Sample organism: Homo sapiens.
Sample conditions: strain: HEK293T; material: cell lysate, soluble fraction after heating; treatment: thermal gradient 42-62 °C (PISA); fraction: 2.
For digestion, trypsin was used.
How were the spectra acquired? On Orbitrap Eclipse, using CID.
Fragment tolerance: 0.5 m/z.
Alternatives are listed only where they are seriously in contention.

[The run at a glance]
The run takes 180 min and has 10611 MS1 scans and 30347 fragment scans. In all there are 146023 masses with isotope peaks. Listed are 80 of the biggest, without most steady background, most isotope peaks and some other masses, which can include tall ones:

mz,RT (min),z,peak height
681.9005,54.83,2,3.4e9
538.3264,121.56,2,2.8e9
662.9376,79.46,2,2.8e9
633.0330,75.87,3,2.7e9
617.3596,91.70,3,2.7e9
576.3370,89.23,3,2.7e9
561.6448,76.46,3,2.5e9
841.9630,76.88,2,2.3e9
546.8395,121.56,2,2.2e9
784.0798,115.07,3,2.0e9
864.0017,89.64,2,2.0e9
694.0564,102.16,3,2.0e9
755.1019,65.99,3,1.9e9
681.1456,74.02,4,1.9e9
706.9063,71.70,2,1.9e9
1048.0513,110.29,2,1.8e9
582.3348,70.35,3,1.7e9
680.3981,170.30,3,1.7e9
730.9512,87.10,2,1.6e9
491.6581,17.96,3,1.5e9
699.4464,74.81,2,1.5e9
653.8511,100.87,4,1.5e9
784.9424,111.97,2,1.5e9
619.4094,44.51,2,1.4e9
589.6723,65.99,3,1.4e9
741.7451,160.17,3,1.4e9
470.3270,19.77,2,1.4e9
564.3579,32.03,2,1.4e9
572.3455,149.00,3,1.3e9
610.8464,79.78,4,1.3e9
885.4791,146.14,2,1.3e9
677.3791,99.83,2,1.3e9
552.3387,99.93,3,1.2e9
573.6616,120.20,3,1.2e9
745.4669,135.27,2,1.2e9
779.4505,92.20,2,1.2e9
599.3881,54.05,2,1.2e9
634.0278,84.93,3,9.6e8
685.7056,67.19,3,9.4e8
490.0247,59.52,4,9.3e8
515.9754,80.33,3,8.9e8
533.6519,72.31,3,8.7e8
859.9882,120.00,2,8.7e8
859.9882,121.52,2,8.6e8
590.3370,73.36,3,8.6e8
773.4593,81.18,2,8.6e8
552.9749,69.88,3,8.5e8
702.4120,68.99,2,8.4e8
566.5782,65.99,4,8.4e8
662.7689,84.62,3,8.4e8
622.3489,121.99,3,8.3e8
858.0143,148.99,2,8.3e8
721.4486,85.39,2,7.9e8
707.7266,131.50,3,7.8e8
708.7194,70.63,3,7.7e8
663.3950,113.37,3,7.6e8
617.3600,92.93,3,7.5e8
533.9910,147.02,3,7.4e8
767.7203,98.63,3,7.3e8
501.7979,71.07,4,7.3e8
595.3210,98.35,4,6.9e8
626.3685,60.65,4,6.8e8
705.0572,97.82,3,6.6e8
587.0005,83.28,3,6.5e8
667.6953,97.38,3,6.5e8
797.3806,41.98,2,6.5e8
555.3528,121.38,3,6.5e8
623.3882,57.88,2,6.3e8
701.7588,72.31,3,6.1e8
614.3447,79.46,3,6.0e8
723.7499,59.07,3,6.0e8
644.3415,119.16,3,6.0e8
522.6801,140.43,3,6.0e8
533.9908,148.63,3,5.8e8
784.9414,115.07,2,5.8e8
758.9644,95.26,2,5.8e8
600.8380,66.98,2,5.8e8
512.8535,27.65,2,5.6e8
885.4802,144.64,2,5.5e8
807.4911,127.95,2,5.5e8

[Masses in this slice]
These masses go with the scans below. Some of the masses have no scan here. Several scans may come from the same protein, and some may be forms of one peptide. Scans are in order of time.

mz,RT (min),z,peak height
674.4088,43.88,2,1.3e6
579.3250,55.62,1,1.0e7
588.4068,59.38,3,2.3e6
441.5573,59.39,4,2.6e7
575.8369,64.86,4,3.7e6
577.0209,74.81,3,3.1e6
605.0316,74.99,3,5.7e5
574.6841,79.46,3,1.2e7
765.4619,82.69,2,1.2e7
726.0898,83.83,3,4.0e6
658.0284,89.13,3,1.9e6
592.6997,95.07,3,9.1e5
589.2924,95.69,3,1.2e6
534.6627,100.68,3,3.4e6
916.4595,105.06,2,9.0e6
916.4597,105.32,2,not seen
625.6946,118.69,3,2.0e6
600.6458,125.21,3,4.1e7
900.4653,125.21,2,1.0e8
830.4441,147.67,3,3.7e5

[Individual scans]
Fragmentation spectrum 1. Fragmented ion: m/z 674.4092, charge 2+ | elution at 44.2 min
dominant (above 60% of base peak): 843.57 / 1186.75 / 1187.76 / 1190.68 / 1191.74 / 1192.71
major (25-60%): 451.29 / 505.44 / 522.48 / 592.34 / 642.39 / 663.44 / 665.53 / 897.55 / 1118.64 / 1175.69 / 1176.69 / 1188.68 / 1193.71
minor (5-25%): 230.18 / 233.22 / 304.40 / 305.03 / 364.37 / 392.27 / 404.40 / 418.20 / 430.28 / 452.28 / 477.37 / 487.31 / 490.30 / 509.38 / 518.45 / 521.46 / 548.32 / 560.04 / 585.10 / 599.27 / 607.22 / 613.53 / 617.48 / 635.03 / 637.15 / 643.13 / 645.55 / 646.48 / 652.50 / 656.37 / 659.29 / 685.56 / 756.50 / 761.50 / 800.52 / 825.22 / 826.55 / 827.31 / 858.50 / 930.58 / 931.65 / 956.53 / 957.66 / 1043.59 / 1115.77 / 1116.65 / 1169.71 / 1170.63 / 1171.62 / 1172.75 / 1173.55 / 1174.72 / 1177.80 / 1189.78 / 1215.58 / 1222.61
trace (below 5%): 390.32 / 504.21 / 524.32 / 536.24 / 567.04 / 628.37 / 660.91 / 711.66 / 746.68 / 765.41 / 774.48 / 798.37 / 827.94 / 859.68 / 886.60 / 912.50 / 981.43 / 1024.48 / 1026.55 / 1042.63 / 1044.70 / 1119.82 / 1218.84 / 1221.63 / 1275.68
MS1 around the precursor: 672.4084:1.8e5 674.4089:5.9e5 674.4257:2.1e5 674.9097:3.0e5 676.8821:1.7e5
Ions assigned: y1 at 451.29, y2 at 522.48, y3 at 685.56, y4 at 756.50, y5 at 843.57, y6 at 956.53, b1 at 392.27, b2 at 505.44, b3 at 592.34, b4 at 663.44, b5 at 826.55, b6 at 897.55, b2-H2O at 487.31, b4-H2O at 645.55, a1 at 364.37, a2 at 477.37, precursor-H2O²⁺ at 665.53, y1 M+1 at 452.28, y6 M+1 at 957.66
Possible peptides:
1. (tmtpro)-SLSAYAK(tmtpro) | 99%
Protein: Centrosome-associated protein 350 (CEP350, Q5VT06)

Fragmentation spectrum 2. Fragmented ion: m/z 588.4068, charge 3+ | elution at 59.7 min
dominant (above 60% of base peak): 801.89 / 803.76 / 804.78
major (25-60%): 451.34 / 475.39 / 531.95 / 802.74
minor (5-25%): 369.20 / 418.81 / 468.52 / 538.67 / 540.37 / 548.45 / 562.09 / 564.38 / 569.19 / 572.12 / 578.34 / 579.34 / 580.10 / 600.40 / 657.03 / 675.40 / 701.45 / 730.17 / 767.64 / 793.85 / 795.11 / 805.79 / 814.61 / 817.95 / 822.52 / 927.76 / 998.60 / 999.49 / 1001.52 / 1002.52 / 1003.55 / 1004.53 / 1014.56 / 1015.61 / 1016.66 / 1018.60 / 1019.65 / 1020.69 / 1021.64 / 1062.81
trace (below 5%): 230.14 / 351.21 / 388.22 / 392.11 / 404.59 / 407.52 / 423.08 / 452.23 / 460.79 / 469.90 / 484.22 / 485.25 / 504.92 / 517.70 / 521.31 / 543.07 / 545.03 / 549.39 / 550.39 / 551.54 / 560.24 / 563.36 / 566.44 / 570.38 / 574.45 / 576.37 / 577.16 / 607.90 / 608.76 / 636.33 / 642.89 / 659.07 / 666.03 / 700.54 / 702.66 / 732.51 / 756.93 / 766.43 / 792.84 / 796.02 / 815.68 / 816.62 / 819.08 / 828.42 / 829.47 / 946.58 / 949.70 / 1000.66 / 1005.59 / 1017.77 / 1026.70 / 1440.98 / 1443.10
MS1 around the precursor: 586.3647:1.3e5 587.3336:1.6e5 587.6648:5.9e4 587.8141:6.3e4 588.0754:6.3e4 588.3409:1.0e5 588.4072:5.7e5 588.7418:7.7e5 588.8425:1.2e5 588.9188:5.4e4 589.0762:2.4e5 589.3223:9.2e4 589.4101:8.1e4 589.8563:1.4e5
Ions assigned: y1 at 451.34, y2 at 564.38, y3 at 701.45, y4 at 814.61, b3 at 949.70, b3²⁺ at 475.39, b4 at 1062.81, b4²⁺ at 531.95, b5²⁺ at 600.40, b6²⁺ at 657.03, y1 M+1 at 452.23, y4 M+1 at 815.68
Possible peptides:
1. (tmtpro)-LVK(tmtpro)LHIK(tmtpro) | 90%
Protein: Polypeptide N-acetylgalactosaminyltransferase 3 (GALNT3, Q14435)

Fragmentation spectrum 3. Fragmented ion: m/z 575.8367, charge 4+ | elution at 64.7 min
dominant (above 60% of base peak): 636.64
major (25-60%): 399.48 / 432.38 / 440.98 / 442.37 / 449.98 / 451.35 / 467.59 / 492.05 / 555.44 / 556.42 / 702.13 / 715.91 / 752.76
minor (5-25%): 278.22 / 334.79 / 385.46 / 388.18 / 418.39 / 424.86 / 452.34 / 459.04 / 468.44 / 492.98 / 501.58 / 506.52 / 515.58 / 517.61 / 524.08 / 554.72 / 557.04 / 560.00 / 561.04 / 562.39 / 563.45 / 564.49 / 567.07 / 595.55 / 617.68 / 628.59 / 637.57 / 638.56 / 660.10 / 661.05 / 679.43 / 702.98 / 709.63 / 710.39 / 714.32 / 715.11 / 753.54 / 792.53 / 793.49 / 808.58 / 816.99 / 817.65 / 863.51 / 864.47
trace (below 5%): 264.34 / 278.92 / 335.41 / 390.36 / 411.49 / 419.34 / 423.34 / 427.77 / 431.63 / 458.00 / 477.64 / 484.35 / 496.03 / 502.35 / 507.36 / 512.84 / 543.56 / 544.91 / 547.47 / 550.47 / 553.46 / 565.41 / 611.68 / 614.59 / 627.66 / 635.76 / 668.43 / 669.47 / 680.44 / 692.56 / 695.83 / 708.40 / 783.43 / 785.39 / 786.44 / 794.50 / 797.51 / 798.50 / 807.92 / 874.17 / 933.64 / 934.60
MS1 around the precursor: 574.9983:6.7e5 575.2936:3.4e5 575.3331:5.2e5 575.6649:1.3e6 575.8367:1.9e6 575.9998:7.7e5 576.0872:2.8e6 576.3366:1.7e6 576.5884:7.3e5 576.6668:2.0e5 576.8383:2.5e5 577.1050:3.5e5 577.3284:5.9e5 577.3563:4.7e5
Ions assigned: y1 at 451.35, y2²⁺ at 442.37, y3²⁺ at 492.05, y4²⁺ at 556.42, y5²⁺ at 636.64, y6²⁺ at 702.13, y7²⁺ at 752.76, y8²⁺ at 816.99, b1 at 418.39, b2 at 555.44, b2²⁺ at 278.22, b3 at 668.43, b3²⁺ at 334.79, b4 at 797.51, b4²⁺ at 399.48, b5²⁺ at 449.98, b8²⁺ at 660.10, b9²⁺ at 709.63, b10³⁺ at 617.68, b5-H2O²⁺ at 440.98, b6-H2O²⁺ at 506.52, b1 M+1 at 419.34, y1 M+1 at 452.34
Possible peptides:
1. (tmtpro)-IHLETMC(cam)EVK(tmtpro)K(tmtpro) | 99%
Protein: Pyridine nucleotide-disulfide oxidoreductase domain-containing protein 1 (PYROXD1, Q8WU10)

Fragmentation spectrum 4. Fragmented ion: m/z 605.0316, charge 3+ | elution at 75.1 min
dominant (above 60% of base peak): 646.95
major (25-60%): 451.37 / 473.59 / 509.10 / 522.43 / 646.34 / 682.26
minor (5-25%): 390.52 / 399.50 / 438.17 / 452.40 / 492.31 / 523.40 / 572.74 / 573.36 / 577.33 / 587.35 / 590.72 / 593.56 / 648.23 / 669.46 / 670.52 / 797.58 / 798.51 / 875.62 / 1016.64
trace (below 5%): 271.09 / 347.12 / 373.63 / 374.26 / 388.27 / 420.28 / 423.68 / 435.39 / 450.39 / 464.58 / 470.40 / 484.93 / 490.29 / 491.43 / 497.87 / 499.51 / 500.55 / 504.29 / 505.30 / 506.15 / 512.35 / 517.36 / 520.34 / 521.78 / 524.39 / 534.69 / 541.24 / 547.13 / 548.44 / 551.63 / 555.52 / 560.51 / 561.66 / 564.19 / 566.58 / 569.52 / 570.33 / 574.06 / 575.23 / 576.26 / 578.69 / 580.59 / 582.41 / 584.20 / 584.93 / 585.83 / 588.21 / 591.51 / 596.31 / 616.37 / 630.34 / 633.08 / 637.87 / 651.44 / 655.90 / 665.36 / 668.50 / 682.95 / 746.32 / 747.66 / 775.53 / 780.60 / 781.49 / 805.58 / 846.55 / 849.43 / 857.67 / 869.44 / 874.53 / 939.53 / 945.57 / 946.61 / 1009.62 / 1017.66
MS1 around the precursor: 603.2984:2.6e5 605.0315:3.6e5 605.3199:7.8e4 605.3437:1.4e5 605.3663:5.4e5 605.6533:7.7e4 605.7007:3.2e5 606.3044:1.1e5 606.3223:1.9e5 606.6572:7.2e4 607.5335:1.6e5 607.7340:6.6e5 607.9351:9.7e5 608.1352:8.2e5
Ions assigned: y1 at 451.37, y2 at 522.43, y3 at 669.46, y4 at 797.58, y6²⁺ at 470.40, b5 at 874.53, b5²⁺ at 438.17, b6 at 945.57, b6²⁺ at 473.59, b7 at 1016.64, b7²⁺ at 509.10, b8²⁺ at 572.74, b9²⁺ at 646.34, b10²⁺ at 682.26, y3-H2O at 651.44, y1 M+1 at 452.40, y2 M+1 at 523.40, y3 M+1 at 670.52
Possible peptides:
1. (tmtpro)-TLQVQAAQFAK(tmtpro) | 99%
Protein: Biogenesis of lysosome-related organelles complex 1 subunit 1 (BLOC1S1, P78537)

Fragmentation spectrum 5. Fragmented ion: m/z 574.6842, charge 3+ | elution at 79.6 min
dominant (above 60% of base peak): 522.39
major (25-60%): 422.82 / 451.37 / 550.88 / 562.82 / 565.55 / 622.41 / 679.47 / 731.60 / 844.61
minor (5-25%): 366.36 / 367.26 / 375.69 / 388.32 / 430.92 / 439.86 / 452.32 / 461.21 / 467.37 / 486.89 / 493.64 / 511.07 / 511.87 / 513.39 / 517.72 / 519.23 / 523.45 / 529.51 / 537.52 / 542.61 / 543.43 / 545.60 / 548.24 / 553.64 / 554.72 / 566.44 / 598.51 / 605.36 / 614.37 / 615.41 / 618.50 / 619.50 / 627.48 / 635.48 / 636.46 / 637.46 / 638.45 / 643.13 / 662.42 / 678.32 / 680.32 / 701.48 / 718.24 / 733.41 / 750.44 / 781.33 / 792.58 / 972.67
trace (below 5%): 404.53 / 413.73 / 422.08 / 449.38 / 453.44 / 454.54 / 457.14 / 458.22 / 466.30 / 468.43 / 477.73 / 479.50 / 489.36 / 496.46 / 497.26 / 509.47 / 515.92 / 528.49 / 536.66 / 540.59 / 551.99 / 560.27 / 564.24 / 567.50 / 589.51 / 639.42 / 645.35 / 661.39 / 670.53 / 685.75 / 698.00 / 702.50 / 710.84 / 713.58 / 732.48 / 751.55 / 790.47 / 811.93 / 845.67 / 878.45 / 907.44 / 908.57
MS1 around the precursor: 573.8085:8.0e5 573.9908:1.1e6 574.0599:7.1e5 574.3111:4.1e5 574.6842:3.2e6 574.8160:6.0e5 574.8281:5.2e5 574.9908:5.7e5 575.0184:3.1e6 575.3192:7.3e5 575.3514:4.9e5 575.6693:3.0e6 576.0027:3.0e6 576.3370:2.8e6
Ions assigned: y1 at 451.37, y2 at 565.55, y3 at 622.41, y4 at 679.47, y5 at 750.44, y5²⁺ at 375.69, y6²⁺ at 439.86, b2 at 489.36, b3 at 618.50, b4 at 731.60, b5 at 844.61, b5²⁺ at 422.82, b6 at 972.67, b6²⁺ at 486.89, b7²⁺ at 522.39, b8²⁺ at 550.88, b10²⁺ at 636.46, y3-NH3 at 605.36, y4-NH3 at 662.42, b7-H2O²⁺ at 513.39, b10-H2O²⁺ at 627.48, y1 M+1 at 452.32, y2 M+1 at 566.44, y4 M+1 at 680.32, b4 M+1 at 732.48, y5 M+1 at 751.55, b5 M+1 at 845.67
Possible peptides:
1. (tmtpro)-AIELIQAGGNK(tmtpro) | 99%
Protein: Membrane-associated guanylate kinase, WW and PDZ domain-containing protein 3 (MAGI3, Q5TCQ9)

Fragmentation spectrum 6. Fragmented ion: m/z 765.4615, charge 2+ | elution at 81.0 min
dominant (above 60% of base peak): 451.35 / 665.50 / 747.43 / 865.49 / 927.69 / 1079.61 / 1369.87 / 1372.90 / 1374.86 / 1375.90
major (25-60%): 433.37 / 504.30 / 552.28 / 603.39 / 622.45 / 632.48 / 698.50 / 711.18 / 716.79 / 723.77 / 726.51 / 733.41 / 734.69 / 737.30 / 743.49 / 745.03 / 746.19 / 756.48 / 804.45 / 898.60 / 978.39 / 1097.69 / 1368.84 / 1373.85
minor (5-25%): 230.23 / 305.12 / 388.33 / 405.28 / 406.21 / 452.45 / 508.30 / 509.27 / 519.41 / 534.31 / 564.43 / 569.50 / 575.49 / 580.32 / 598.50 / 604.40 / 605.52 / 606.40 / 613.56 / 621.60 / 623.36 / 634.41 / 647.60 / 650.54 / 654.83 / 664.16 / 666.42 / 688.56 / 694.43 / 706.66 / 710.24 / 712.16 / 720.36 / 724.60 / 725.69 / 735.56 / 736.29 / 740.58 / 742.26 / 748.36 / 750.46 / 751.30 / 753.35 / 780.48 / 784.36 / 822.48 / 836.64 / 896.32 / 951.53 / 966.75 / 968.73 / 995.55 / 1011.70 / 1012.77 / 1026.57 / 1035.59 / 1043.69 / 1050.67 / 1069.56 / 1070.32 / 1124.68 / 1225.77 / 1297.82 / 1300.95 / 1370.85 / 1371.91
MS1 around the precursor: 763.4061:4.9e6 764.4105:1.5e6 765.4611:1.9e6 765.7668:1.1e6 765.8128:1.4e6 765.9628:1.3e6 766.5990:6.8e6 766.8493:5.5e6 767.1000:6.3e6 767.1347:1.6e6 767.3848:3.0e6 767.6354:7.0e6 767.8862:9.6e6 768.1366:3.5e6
Ions assigned: y1 at 451.35, y2 at 552.28, y3 at 665.50, y4 at 780.48, y5 at 927.69, y6 at 1026.57, y7 at 1097.69, b2 at 504.30, b3 at 603.39, b4 at 750.46, b5 at 865.49, b7 at 1079.61, b4-NH3 at 733.41, a1 at 405.28, a3 at 575.49, b1 or y1-H2O at 433.37, precursor-H2O²⁺ at 756.48, y1 M+1 at 452.45, b3 M+1 at 604.40, y3 M+1 at 666.42, b4 M+1 at 751.30
Possible peptides:
1. (tmtpro)-QAVFDLTK(tmtpro) | 99%
Protein: Centrosome-associated protein 350 (CEP350, Q5VT06)

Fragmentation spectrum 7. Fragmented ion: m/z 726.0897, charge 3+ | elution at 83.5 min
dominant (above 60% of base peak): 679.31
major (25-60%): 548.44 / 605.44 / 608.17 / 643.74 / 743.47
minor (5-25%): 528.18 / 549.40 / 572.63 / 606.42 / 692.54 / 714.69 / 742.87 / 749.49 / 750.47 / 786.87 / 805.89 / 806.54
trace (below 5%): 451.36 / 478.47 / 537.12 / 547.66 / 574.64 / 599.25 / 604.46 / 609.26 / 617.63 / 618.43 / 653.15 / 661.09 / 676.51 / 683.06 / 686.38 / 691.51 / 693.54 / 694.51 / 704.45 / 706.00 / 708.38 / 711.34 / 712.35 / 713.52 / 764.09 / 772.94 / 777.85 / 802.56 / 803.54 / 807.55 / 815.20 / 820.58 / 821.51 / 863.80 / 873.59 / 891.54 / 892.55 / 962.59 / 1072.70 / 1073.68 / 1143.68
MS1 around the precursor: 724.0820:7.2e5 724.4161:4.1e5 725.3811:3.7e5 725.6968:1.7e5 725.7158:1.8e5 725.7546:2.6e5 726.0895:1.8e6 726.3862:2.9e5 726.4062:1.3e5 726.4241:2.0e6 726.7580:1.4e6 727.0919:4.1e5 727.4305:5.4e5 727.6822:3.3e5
Ions assigned: y1 at 451.36, y2 at 548.44, y3 at 605.44, y4 at 692.54, y5 at 749.49, y6 at 820.58, b5 at 704.45, b9²⁺ at 537.12, b10²⁺ at 572.63, b11²⁺ at 608.17, b12²⁺ at 643.74, b13²⁺ at 679.31, b14²⁺ at 714.69, b15²⁺ at 742.87, b16²⁺ at 786.87, y6-H2O at 802.56, y2 M+1 at 549.40, y3 M+1 at 606.42, y4 M+1 at 693.54, y5 M+1 at 750.47, y6-H2O M+1 at 803.54
Possible peptides:
1. (tmtpro)-LAGASPATVAAAAAGSGPK(tmtpro) | 99%
Protein: Isoform 2 of Protein flightless-1 homolog (FLII, Q13045-2)

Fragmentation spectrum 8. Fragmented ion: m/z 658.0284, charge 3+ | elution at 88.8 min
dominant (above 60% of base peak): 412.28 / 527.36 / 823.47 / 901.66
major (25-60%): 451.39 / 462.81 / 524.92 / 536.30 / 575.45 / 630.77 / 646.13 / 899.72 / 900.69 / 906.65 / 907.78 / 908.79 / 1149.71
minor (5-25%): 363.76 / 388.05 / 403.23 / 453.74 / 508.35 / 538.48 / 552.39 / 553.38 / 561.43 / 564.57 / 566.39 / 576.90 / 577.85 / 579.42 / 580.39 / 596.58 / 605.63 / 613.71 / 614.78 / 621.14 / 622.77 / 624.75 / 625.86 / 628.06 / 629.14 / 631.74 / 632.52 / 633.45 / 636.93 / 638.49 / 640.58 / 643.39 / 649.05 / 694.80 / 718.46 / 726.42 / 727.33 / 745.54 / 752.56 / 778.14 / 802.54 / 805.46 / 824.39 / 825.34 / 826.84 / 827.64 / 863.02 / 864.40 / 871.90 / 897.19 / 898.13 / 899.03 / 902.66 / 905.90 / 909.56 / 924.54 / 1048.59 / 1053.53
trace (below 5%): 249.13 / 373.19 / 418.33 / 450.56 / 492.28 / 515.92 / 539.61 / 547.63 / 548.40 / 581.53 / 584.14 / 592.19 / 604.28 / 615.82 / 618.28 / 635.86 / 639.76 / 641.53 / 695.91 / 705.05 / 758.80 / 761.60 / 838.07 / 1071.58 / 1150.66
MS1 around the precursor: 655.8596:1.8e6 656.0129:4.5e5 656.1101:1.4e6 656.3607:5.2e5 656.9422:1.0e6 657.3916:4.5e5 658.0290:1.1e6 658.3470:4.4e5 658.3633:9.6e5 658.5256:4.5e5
Ions assigned: y1 at 451.39, y2 at 566.39, y3 at 726.42, y4 at 823.47, y4²⁺ at 412.28, y5 at 924.54, y5²⁺ at 462.81, y6 at 1071.58, y6²⁺ at 536.30, b3 at 632.52, b4 at 745.54, b5 at 802.54, b6 at 901.66, b7 at 1048.59, b7²⁺ at 524.92, b8 at 1149.71, b8²⁺ at 575.45, y2-H2O at 548.40, y4-H2O at 805.46, y7-H2O²⁺ at 576.90, b11-H2O²⁺ at 752.56, y8²⁺ or b9-H2O²⁺ at 614.78, y3 M+1 at 727.33, y4 M+1 at 824.39, b6 M+1 at 902.66, b8 M+1 at 1150.66
Possible peptides:
1. (tmtpro)-VIDLGVM(ox)TPC(cam)DK(tmtpro) | 99%
Protein: Methionine synthase (MTR, Q99707)

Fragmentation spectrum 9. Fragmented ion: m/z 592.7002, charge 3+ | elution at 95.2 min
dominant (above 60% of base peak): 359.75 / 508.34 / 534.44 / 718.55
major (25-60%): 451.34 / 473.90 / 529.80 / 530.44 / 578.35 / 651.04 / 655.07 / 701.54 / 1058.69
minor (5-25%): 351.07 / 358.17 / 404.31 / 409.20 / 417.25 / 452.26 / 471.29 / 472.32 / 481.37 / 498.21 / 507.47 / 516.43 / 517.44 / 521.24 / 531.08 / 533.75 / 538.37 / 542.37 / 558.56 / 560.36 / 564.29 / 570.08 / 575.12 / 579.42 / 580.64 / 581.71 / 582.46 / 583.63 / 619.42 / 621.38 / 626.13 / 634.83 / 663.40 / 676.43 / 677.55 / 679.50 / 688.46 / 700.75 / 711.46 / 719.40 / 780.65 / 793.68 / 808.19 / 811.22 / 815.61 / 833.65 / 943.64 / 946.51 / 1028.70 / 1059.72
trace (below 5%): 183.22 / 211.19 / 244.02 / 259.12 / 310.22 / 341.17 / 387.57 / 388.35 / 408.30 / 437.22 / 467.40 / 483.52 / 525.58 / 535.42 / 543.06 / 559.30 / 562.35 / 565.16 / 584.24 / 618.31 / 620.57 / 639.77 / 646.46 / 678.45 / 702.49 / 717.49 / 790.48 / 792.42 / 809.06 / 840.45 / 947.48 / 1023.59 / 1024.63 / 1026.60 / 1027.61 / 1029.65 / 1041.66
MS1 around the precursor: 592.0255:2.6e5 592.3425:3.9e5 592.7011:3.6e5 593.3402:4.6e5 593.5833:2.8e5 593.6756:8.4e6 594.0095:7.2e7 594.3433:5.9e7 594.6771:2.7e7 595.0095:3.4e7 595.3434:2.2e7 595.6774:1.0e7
Ions assigned: y1 at 451.34, y2 at 508.34, y3 at 621.38, y4 at 718.55, y4²⁺ at 359.75, y5 at 833.65, y5²⁺ at 417.25, y6²⁺ at 481.37, y7²⁺ at 538.37, b1 at 404.31, b2 at 517.44, b4 at 701.54, b5 at 815.61, b6 at 943.64, b7 at 1058.69, b8²⁺ at 578.35, b9²⁺ at 634.83, b10²⁺ at 663.40, b6²⁺ or y6-H2O²⁺ at 472.32, y1 M+1 at 452.26, b4 M+1 at 702.49, y4 M+1 at 719.40, b7 M+1 at 1059.72
Possible peptides:
1. (tmtpro)-VIAINQDPLGK(tmtpro) | 99%
Protein: Alpha-galactosidase A (GLA, P06280)

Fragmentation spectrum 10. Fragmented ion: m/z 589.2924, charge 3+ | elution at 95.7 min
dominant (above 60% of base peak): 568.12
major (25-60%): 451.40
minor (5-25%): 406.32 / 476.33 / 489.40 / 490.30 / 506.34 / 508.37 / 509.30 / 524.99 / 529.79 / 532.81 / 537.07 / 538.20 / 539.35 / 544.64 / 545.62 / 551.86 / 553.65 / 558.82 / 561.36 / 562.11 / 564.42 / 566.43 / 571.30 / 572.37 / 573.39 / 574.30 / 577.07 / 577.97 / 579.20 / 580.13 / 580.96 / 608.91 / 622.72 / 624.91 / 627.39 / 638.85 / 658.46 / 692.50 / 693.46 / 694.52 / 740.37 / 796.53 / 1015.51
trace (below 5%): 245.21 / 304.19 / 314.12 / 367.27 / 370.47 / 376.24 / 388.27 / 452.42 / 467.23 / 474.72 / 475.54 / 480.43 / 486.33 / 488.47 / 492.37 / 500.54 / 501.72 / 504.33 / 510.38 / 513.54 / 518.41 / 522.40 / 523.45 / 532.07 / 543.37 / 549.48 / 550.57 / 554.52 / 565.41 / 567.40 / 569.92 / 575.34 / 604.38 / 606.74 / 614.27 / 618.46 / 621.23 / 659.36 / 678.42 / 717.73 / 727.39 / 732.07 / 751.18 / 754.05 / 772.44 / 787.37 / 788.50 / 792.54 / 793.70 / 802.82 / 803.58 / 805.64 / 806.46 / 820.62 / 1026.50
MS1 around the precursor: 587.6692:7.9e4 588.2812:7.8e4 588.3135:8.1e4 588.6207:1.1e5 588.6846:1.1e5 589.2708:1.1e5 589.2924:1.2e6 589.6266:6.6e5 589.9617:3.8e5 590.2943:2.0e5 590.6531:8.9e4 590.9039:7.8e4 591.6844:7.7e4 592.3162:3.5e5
Ions assigned: y2 at 304.19, y3 at 490.30, y4 at 627.39, y5 at 740.37, y7 at 1015.51, b1 at 406.32, b3 at 604.38, b6 at 1026.50, b7-H2O²⁺ at 561.36
Possible peptides:
1. (tmtpro)-TPTM(ox)GW(diox)LHWER | 40%
Protein: Alpha-galactosidase A (GLA, P06280), if the peptide is right

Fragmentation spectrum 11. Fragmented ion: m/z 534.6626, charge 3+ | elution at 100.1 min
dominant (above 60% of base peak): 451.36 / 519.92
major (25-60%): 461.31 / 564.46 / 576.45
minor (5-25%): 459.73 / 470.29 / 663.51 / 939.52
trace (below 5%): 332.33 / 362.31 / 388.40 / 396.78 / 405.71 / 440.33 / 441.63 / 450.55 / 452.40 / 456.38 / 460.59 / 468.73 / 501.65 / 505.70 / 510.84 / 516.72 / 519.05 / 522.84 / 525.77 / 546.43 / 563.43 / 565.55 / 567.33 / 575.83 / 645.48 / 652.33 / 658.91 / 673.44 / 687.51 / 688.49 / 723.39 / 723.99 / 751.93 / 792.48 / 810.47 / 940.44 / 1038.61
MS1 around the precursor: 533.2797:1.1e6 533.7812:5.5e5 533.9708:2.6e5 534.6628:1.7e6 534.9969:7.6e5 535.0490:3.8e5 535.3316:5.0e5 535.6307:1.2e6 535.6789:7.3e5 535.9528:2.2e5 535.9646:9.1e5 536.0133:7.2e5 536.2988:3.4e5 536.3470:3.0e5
Ions assigned: y1 at 451.36, y2 at 564.46, y3 at 663.51, b4 at 723.39, b4²⁺ at 362.31, b5 at 810.47, b5²⁺ at 405.71, b6 at 939.52, b6²⁺ at 470.29, b7 at 1038.61, b7²⁺ at 519.92, b8²⁺ at 576.45, b6-H2O²⁺ at 461.31, b7-H2O²⁺ at 510.84, y1 M+1 at 452.40, y2 M+1 at 565.55, b6 M+1 at 940.44
Possible peptides:
1. (tmtpro)-SFIASEVLK(tmtpro) | 98%
Protein: Centrosome-associated protein 350 (CEP350, Q5VT06)

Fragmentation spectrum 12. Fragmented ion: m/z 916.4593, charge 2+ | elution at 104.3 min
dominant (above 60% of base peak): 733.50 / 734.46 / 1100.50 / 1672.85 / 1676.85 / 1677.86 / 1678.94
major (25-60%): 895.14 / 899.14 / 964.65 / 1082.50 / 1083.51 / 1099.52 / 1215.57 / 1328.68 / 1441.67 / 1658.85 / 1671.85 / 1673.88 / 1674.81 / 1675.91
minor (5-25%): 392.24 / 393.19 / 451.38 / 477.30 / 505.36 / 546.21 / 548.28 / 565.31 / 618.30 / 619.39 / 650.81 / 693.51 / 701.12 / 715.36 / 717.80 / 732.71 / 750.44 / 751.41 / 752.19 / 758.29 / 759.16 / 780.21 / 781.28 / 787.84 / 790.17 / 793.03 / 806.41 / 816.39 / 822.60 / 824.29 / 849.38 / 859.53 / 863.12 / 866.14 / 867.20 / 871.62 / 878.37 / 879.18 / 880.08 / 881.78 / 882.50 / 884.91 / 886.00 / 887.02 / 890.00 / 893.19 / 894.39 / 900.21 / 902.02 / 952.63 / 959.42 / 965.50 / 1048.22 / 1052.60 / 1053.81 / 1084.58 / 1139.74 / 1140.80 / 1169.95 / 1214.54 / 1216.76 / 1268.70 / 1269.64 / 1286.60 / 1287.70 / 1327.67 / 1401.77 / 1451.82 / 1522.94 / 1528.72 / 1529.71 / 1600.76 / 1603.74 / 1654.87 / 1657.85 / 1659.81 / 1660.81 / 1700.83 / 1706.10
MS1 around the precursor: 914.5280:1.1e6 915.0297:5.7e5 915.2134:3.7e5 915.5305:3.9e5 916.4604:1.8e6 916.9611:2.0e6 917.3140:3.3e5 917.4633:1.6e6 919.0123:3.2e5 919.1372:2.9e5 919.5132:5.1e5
Ions assigned: y4 at 546.21, y5 at 693.51, y6 at 780.21, y8 at 1099.52, y9 at 1214.54, y10 at 1327.67, b1 at 392.24, b2 at 505.36, b3 at 618.30, b4 at 733.50, b6 at 1052.60, b7 at 1139.74, b8 at 1286.60, b10 at 1528.72, b11 at 1657.85, b4-H2O at 715.36, b8-H2O at 1268.70, a2 at 477.30, b1 M+1 at 393.19, b3 M+1 at 619.39, b7 M+1 at 1140.80, b8-H2O M+1 at 1269.64, b10 M+1 at 1529.71
Possible peptides:
1. (tmtpro)-SILDW(diox)TSFNQER | 40%
Protein: Alpha-galactosidase A (GLA, P06280), if the peptide is right

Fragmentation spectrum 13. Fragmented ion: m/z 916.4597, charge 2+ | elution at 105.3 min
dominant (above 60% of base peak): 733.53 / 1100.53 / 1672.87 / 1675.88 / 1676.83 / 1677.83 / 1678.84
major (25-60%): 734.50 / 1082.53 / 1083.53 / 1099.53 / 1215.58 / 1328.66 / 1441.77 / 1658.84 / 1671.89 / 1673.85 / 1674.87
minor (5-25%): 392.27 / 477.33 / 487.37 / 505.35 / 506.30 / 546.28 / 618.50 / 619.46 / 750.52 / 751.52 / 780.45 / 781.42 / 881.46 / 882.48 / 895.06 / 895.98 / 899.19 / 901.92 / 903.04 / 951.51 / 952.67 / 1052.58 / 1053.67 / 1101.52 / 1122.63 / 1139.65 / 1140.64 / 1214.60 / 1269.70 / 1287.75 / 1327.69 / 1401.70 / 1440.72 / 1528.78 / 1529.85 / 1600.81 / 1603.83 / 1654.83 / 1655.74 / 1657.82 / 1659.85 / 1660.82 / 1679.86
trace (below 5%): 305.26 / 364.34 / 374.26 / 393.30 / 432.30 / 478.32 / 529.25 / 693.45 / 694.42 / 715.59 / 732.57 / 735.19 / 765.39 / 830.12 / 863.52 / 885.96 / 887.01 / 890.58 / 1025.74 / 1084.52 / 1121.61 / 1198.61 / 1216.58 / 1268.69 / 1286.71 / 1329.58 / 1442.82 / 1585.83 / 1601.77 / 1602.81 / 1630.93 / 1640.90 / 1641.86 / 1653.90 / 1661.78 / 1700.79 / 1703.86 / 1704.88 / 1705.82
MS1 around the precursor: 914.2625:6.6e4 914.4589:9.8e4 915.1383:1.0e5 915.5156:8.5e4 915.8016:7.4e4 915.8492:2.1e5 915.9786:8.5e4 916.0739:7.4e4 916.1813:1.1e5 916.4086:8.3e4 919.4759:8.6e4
Ions assigned: y3 at 432.30, y4 at 546.28, y5 at 693.45, y6 at 780.45, y7 at 881.46, y8 at 1099.53, y9 at 1214.60, y10 at 1327.69, y11 at 1440.72, b1 at 392.27, b2 at 505.35, b3 at 618.50, b4 at 733.53, b5 at 951.51, b6 at 1052.58, b7 at 1139.65, b8 at 1286.71, b10 at 1528.78, b11 at 1657.82, y4-NH3 at 529.25, y7-H2O at 863.52, y8-NH3 at 1082.53, b2-H2O at 487.37, b4-H2O at 715.59, b7-H2O at 1121.61, b8-H2O at 1268.69, b11-NH3 at 1640.90, a1 at 364.34, a2 at 477.33, b1 M+1 at 393.30, b2 M+1 at 506.30, b3 M+1 at 619.46, b10 M+1 at 1529.85, b11-NH3 M+1 at 1641.86
Possible peptides:
1. (tmtpro)-SILDW(diox)TSFNQER | 90%
Protein: Alpha-galactosidase A (GLA, P06280)

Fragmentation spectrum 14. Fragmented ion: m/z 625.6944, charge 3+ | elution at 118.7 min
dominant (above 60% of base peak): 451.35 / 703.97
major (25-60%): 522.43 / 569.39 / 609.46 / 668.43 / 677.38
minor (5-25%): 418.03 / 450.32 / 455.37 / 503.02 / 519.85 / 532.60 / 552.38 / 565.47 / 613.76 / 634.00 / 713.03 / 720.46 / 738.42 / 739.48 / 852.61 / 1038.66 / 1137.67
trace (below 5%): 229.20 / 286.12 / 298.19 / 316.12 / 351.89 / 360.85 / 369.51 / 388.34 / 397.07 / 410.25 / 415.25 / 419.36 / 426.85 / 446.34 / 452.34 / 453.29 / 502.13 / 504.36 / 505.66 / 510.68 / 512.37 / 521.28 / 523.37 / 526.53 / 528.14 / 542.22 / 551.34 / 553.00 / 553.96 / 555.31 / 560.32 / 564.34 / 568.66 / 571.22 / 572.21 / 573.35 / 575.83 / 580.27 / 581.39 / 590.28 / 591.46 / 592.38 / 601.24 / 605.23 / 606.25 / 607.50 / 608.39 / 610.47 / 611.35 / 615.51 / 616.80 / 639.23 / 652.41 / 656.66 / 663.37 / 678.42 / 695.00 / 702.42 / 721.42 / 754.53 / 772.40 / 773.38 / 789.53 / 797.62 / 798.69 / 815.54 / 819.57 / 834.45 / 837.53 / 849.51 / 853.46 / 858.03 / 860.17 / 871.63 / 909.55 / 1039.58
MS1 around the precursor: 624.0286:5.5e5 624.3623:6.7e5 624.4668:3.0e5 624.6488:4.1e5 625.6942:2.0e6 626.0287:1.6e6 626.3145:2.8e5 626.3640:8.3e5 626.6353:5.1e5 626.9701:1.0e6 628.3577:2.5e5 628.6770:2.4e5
Ions assigned: y1 at 451.35, y2 at 522.43, y3 at 609.46, y4 at 738.42, y5²⁺ at 419.36, b2 at 565.47, b3 at 652.41, b5 at 852.61, b6 at 909.55, b6²⁺ at 455.37, b7 at 1038.66, b7²⁺ at 519.85, b8 at 1137.67, b9²⁺ at 634.00, b10²⁺ at 677.38, b11²⁺ at 713.03, y2-H2O at 504.36, y3-H2O at 591.46, b6-H2O²⁺ at 446.34, b10-H2O²⁺ at 668.43, b11-H2O²⁺ at 703.97, y4-H2O or y11-H2O²⁺ at 720.46, y1 M+1 at 452.34, y2 M+1 at 523.37, y3-H2O M+1 at 592.38, y3 M+1 at 610.47, b5 M+1 at 853.46, b7 M+1 at 1039.58
Possible peptides:
1. (tmtpro)-LFSSIGEVESAK(tmtpro) | 99%
Protein: ELAV-like protein 1 (ELAVL1, Q15717)

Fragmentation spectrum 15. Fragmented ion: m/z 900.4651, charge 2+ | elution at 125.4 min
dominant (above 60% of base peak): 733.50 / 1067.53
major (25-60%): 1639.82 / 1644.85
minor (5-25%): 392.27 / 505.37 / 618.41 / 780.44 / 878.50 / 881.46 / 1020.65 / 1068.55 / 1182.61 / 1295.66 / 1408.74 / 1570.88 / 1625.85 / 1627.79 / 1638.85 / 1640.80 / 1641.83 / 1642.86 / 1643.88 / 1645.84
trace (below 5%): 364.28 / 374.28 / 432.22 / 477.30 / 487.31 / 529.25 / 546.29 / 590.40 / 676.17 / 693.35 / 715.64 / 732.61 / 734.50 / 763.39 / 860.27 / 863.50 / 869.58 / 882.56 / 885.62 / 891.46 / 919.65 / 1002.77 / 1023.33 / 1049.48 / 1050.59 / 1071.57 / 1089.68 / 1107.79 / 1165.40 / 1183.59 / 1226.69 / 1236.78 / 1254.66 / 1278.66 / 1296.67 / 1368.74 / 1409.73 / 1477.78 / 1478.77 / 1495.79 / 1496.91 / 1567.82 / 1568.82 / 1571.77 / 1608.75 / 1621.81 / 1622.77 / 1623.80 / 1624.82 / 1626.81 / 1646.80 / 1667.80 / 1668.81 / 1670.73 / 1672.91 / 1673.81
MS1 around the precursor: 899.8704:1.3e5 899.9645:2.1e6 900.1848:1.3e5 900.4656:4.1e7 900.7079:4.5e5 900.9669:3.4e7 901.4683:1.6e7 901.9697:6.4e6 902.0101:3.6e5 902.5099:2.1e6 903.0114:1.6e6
Against scan 13, the neutral mass is about 31.99 Da lighter. Recurring here: that scan's b1, b2, b3, b4, y4, y5, y6 and y7. Moved by the same mass: scan 13's b5 to 919.65, b6 to 1020.65, b7 to 1107.79, b11 to 1625.85, y8 to 1067.53.
Ions assigned: y4 at 546.29, y5 at 693.35, y6 at 780.44, y7 at 881.46, y8 at 1067.53, y9 at 1182.61, y10 at 1295.66, y11 at 1408.74, b1 at 392.27, b2 at 505.37, b3 at 618.41, b4 at 733.50, b5 at 919.65, b6 at 1020.65, b7 at 1107.79, b9 at 1368.74, b11 at 1625.85, y8-H2O at 1049.48, y8-NH3 at 1050.59, b2-H2O at 487.31, b7-H2O at 1089.68, b8-H2O at 1236.78, a1 at 364.28, a2 at 477.30, b4 M+1 at 734.50, y7 M+1 at 882.56, y8 M+1 at 1068.55, y9 M+1 at 1183.59, y10 M+1 at 1296.67, y11 M+1 at 1409.73, b11 M+1 at 1626.81
Possible peptides:
1. (tmtpro)-SILDWTSFNQER | 99%
Protein: Alpha-galactosidase A (GLA, P06280)

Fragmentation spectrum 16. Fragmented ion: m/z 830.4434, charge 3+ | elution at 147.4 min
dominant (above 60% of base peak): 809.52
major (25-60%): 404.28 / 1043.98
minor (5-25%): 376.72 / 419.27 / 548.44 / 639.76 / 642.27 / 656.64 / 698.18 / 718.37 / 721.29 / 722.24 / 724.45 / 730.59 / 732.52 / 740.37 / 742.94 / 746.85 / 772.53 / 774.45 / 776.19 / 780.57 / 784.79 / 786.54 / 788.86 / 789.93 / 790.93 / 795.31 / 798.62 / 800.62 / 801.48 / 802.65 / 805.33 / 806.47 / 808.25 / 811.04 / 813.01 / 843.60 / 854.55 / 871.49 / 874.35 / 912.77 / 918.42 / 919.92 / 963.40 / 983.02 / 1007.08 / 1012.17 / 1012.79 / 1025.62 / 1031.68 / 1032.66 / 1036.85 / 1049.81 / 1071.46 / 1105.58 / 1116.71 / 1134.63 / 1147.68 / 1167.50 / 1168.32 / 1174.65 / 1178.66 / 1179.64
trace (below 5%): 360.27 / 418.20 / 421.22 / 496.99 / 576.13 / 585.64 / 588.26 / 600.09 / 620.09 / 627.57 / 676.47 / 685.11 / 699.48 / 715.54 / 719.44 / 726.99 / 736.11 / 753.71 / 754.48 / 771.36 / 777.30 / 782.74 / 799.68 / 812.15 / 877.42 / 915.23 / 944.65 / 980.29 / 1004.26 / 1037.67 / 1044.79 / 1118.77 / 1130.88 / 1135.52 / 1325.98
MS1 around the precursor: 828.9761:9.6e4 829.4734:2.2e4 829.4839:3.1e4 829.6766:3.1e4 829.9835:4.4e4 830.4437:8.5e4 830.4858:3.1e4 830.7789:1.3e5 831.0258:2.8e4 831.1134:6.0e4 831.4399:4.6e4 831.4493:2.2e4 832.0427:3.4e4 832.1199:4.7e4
Ions assigned: y3 at 419.27, y4 at 548.44, y6 at 718.37, y7 at 805.33, y8 at 918.42, y9 at 1031.68, y10 at 1178.66, y19²⁺ at 1043.98, b1 at 404.28, b9 at 1174.65, b10²⁺ at 656.64, b12²⁺ at 786.54, y6 M+1 at 719.44, y9 M+1 at 1032.66, y10 M+1 at 1179.64
Possible peptides:
1. (tmtpro)-VPPATAFEGHM(ox)LLSGLEPFR | 99%
Protein: Methionine synthase (MTR, Q99707)

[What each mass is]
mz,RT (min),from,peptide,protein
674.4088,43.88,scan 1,(tmtpro)-SLSAYAK(tmtpro),CEP350
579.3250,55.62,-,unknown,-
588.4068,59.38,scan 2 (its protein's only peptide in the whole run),(tmtpro)-LVK(tmtpro)LHIK(tmtpro),GALNT3 (rests on one peptide)
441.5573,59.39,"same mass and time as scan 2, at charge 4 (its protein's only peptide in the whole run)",(tmtpro)-LVK(tmtpro)LHIK(tmtpro),GALNT3 (rests on one peptide)
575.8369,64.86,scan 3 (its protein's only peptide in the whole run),(tmtpro)-IHLETMC(cam)EVK(tmtpro)K(tmtpro),PYROXD1 (rests on one peptide)
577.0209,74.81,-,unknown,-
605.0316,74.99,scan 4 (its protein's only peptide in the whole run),(tmtpro)-TLQVQAAQFAK(tmtpro),BLOC1S1 (rests on one peptide)
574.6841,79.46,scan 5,(tmtpro)-AIELIQAGGNK(tmtpro),MAGI3
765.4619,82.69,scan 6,(tmtpro)-QAVFDLTK(tmtpro),CEP350
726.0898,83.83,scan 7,(tmtpro)-LAGASPATVAAAAAGSGPK(tmtpro),FLII
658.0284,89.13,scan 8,(tmtpro)-VIDLGVM(ox)TPC(cam)DK(tmtpro),MTR
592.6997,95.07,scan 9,(tmtpro)-VIAINQDPLGK(tmtpro),GLA
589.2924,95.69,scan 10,(tmtpro)-TPTM(ox)GW(diox)LHWER (only a guess),"GLA, if the peptide is right"
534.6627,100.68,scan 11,(tmtpro)-SFIASEVLK(tmtpro),CEP350
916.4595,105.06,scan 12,(tmtpro)-SILDW(diox)TSFNQER (only a guess),"GLA, if the peptide is right"
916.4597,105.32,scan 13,(tmtpro)-SILDW(diox)TSFNQER,GLA
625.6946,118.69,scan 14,(tmtpro)-LFSSIGEVESAK(tmtpro),ELAVL1
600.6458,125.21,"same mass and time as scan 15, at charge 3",(tmtpro)-SILDWTSFNQER,GLA
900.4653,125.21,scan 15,(tmtpro)-SILDWTSFNQER,GLA
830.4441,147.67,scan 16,(tmtpro)-VPPATAFEGHM(ox)LLSGLEPFR,MTR

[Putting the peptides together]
- Scans 1, 6 and 11: 3 peptides of Centrosome-associated protein 350 (CEP350, Q5VT06). These scans cover residues 2184-2190, 2973-2980 and 3023-3031 of its 3117 residues.
- Scans 8 and 16: 2 peptides of Methionine synthase (MTR, Q99707). These scans cover residues 345-364 and 803-814 of its 1265 residues.
- Scans 9, 13 and 15: 2 peptides of Alpha-galactosidase A (GLA, P06280). These scans cover residues 241-252 and 316-326 of its 429 residues. Scans 10 and 12 may belong here too.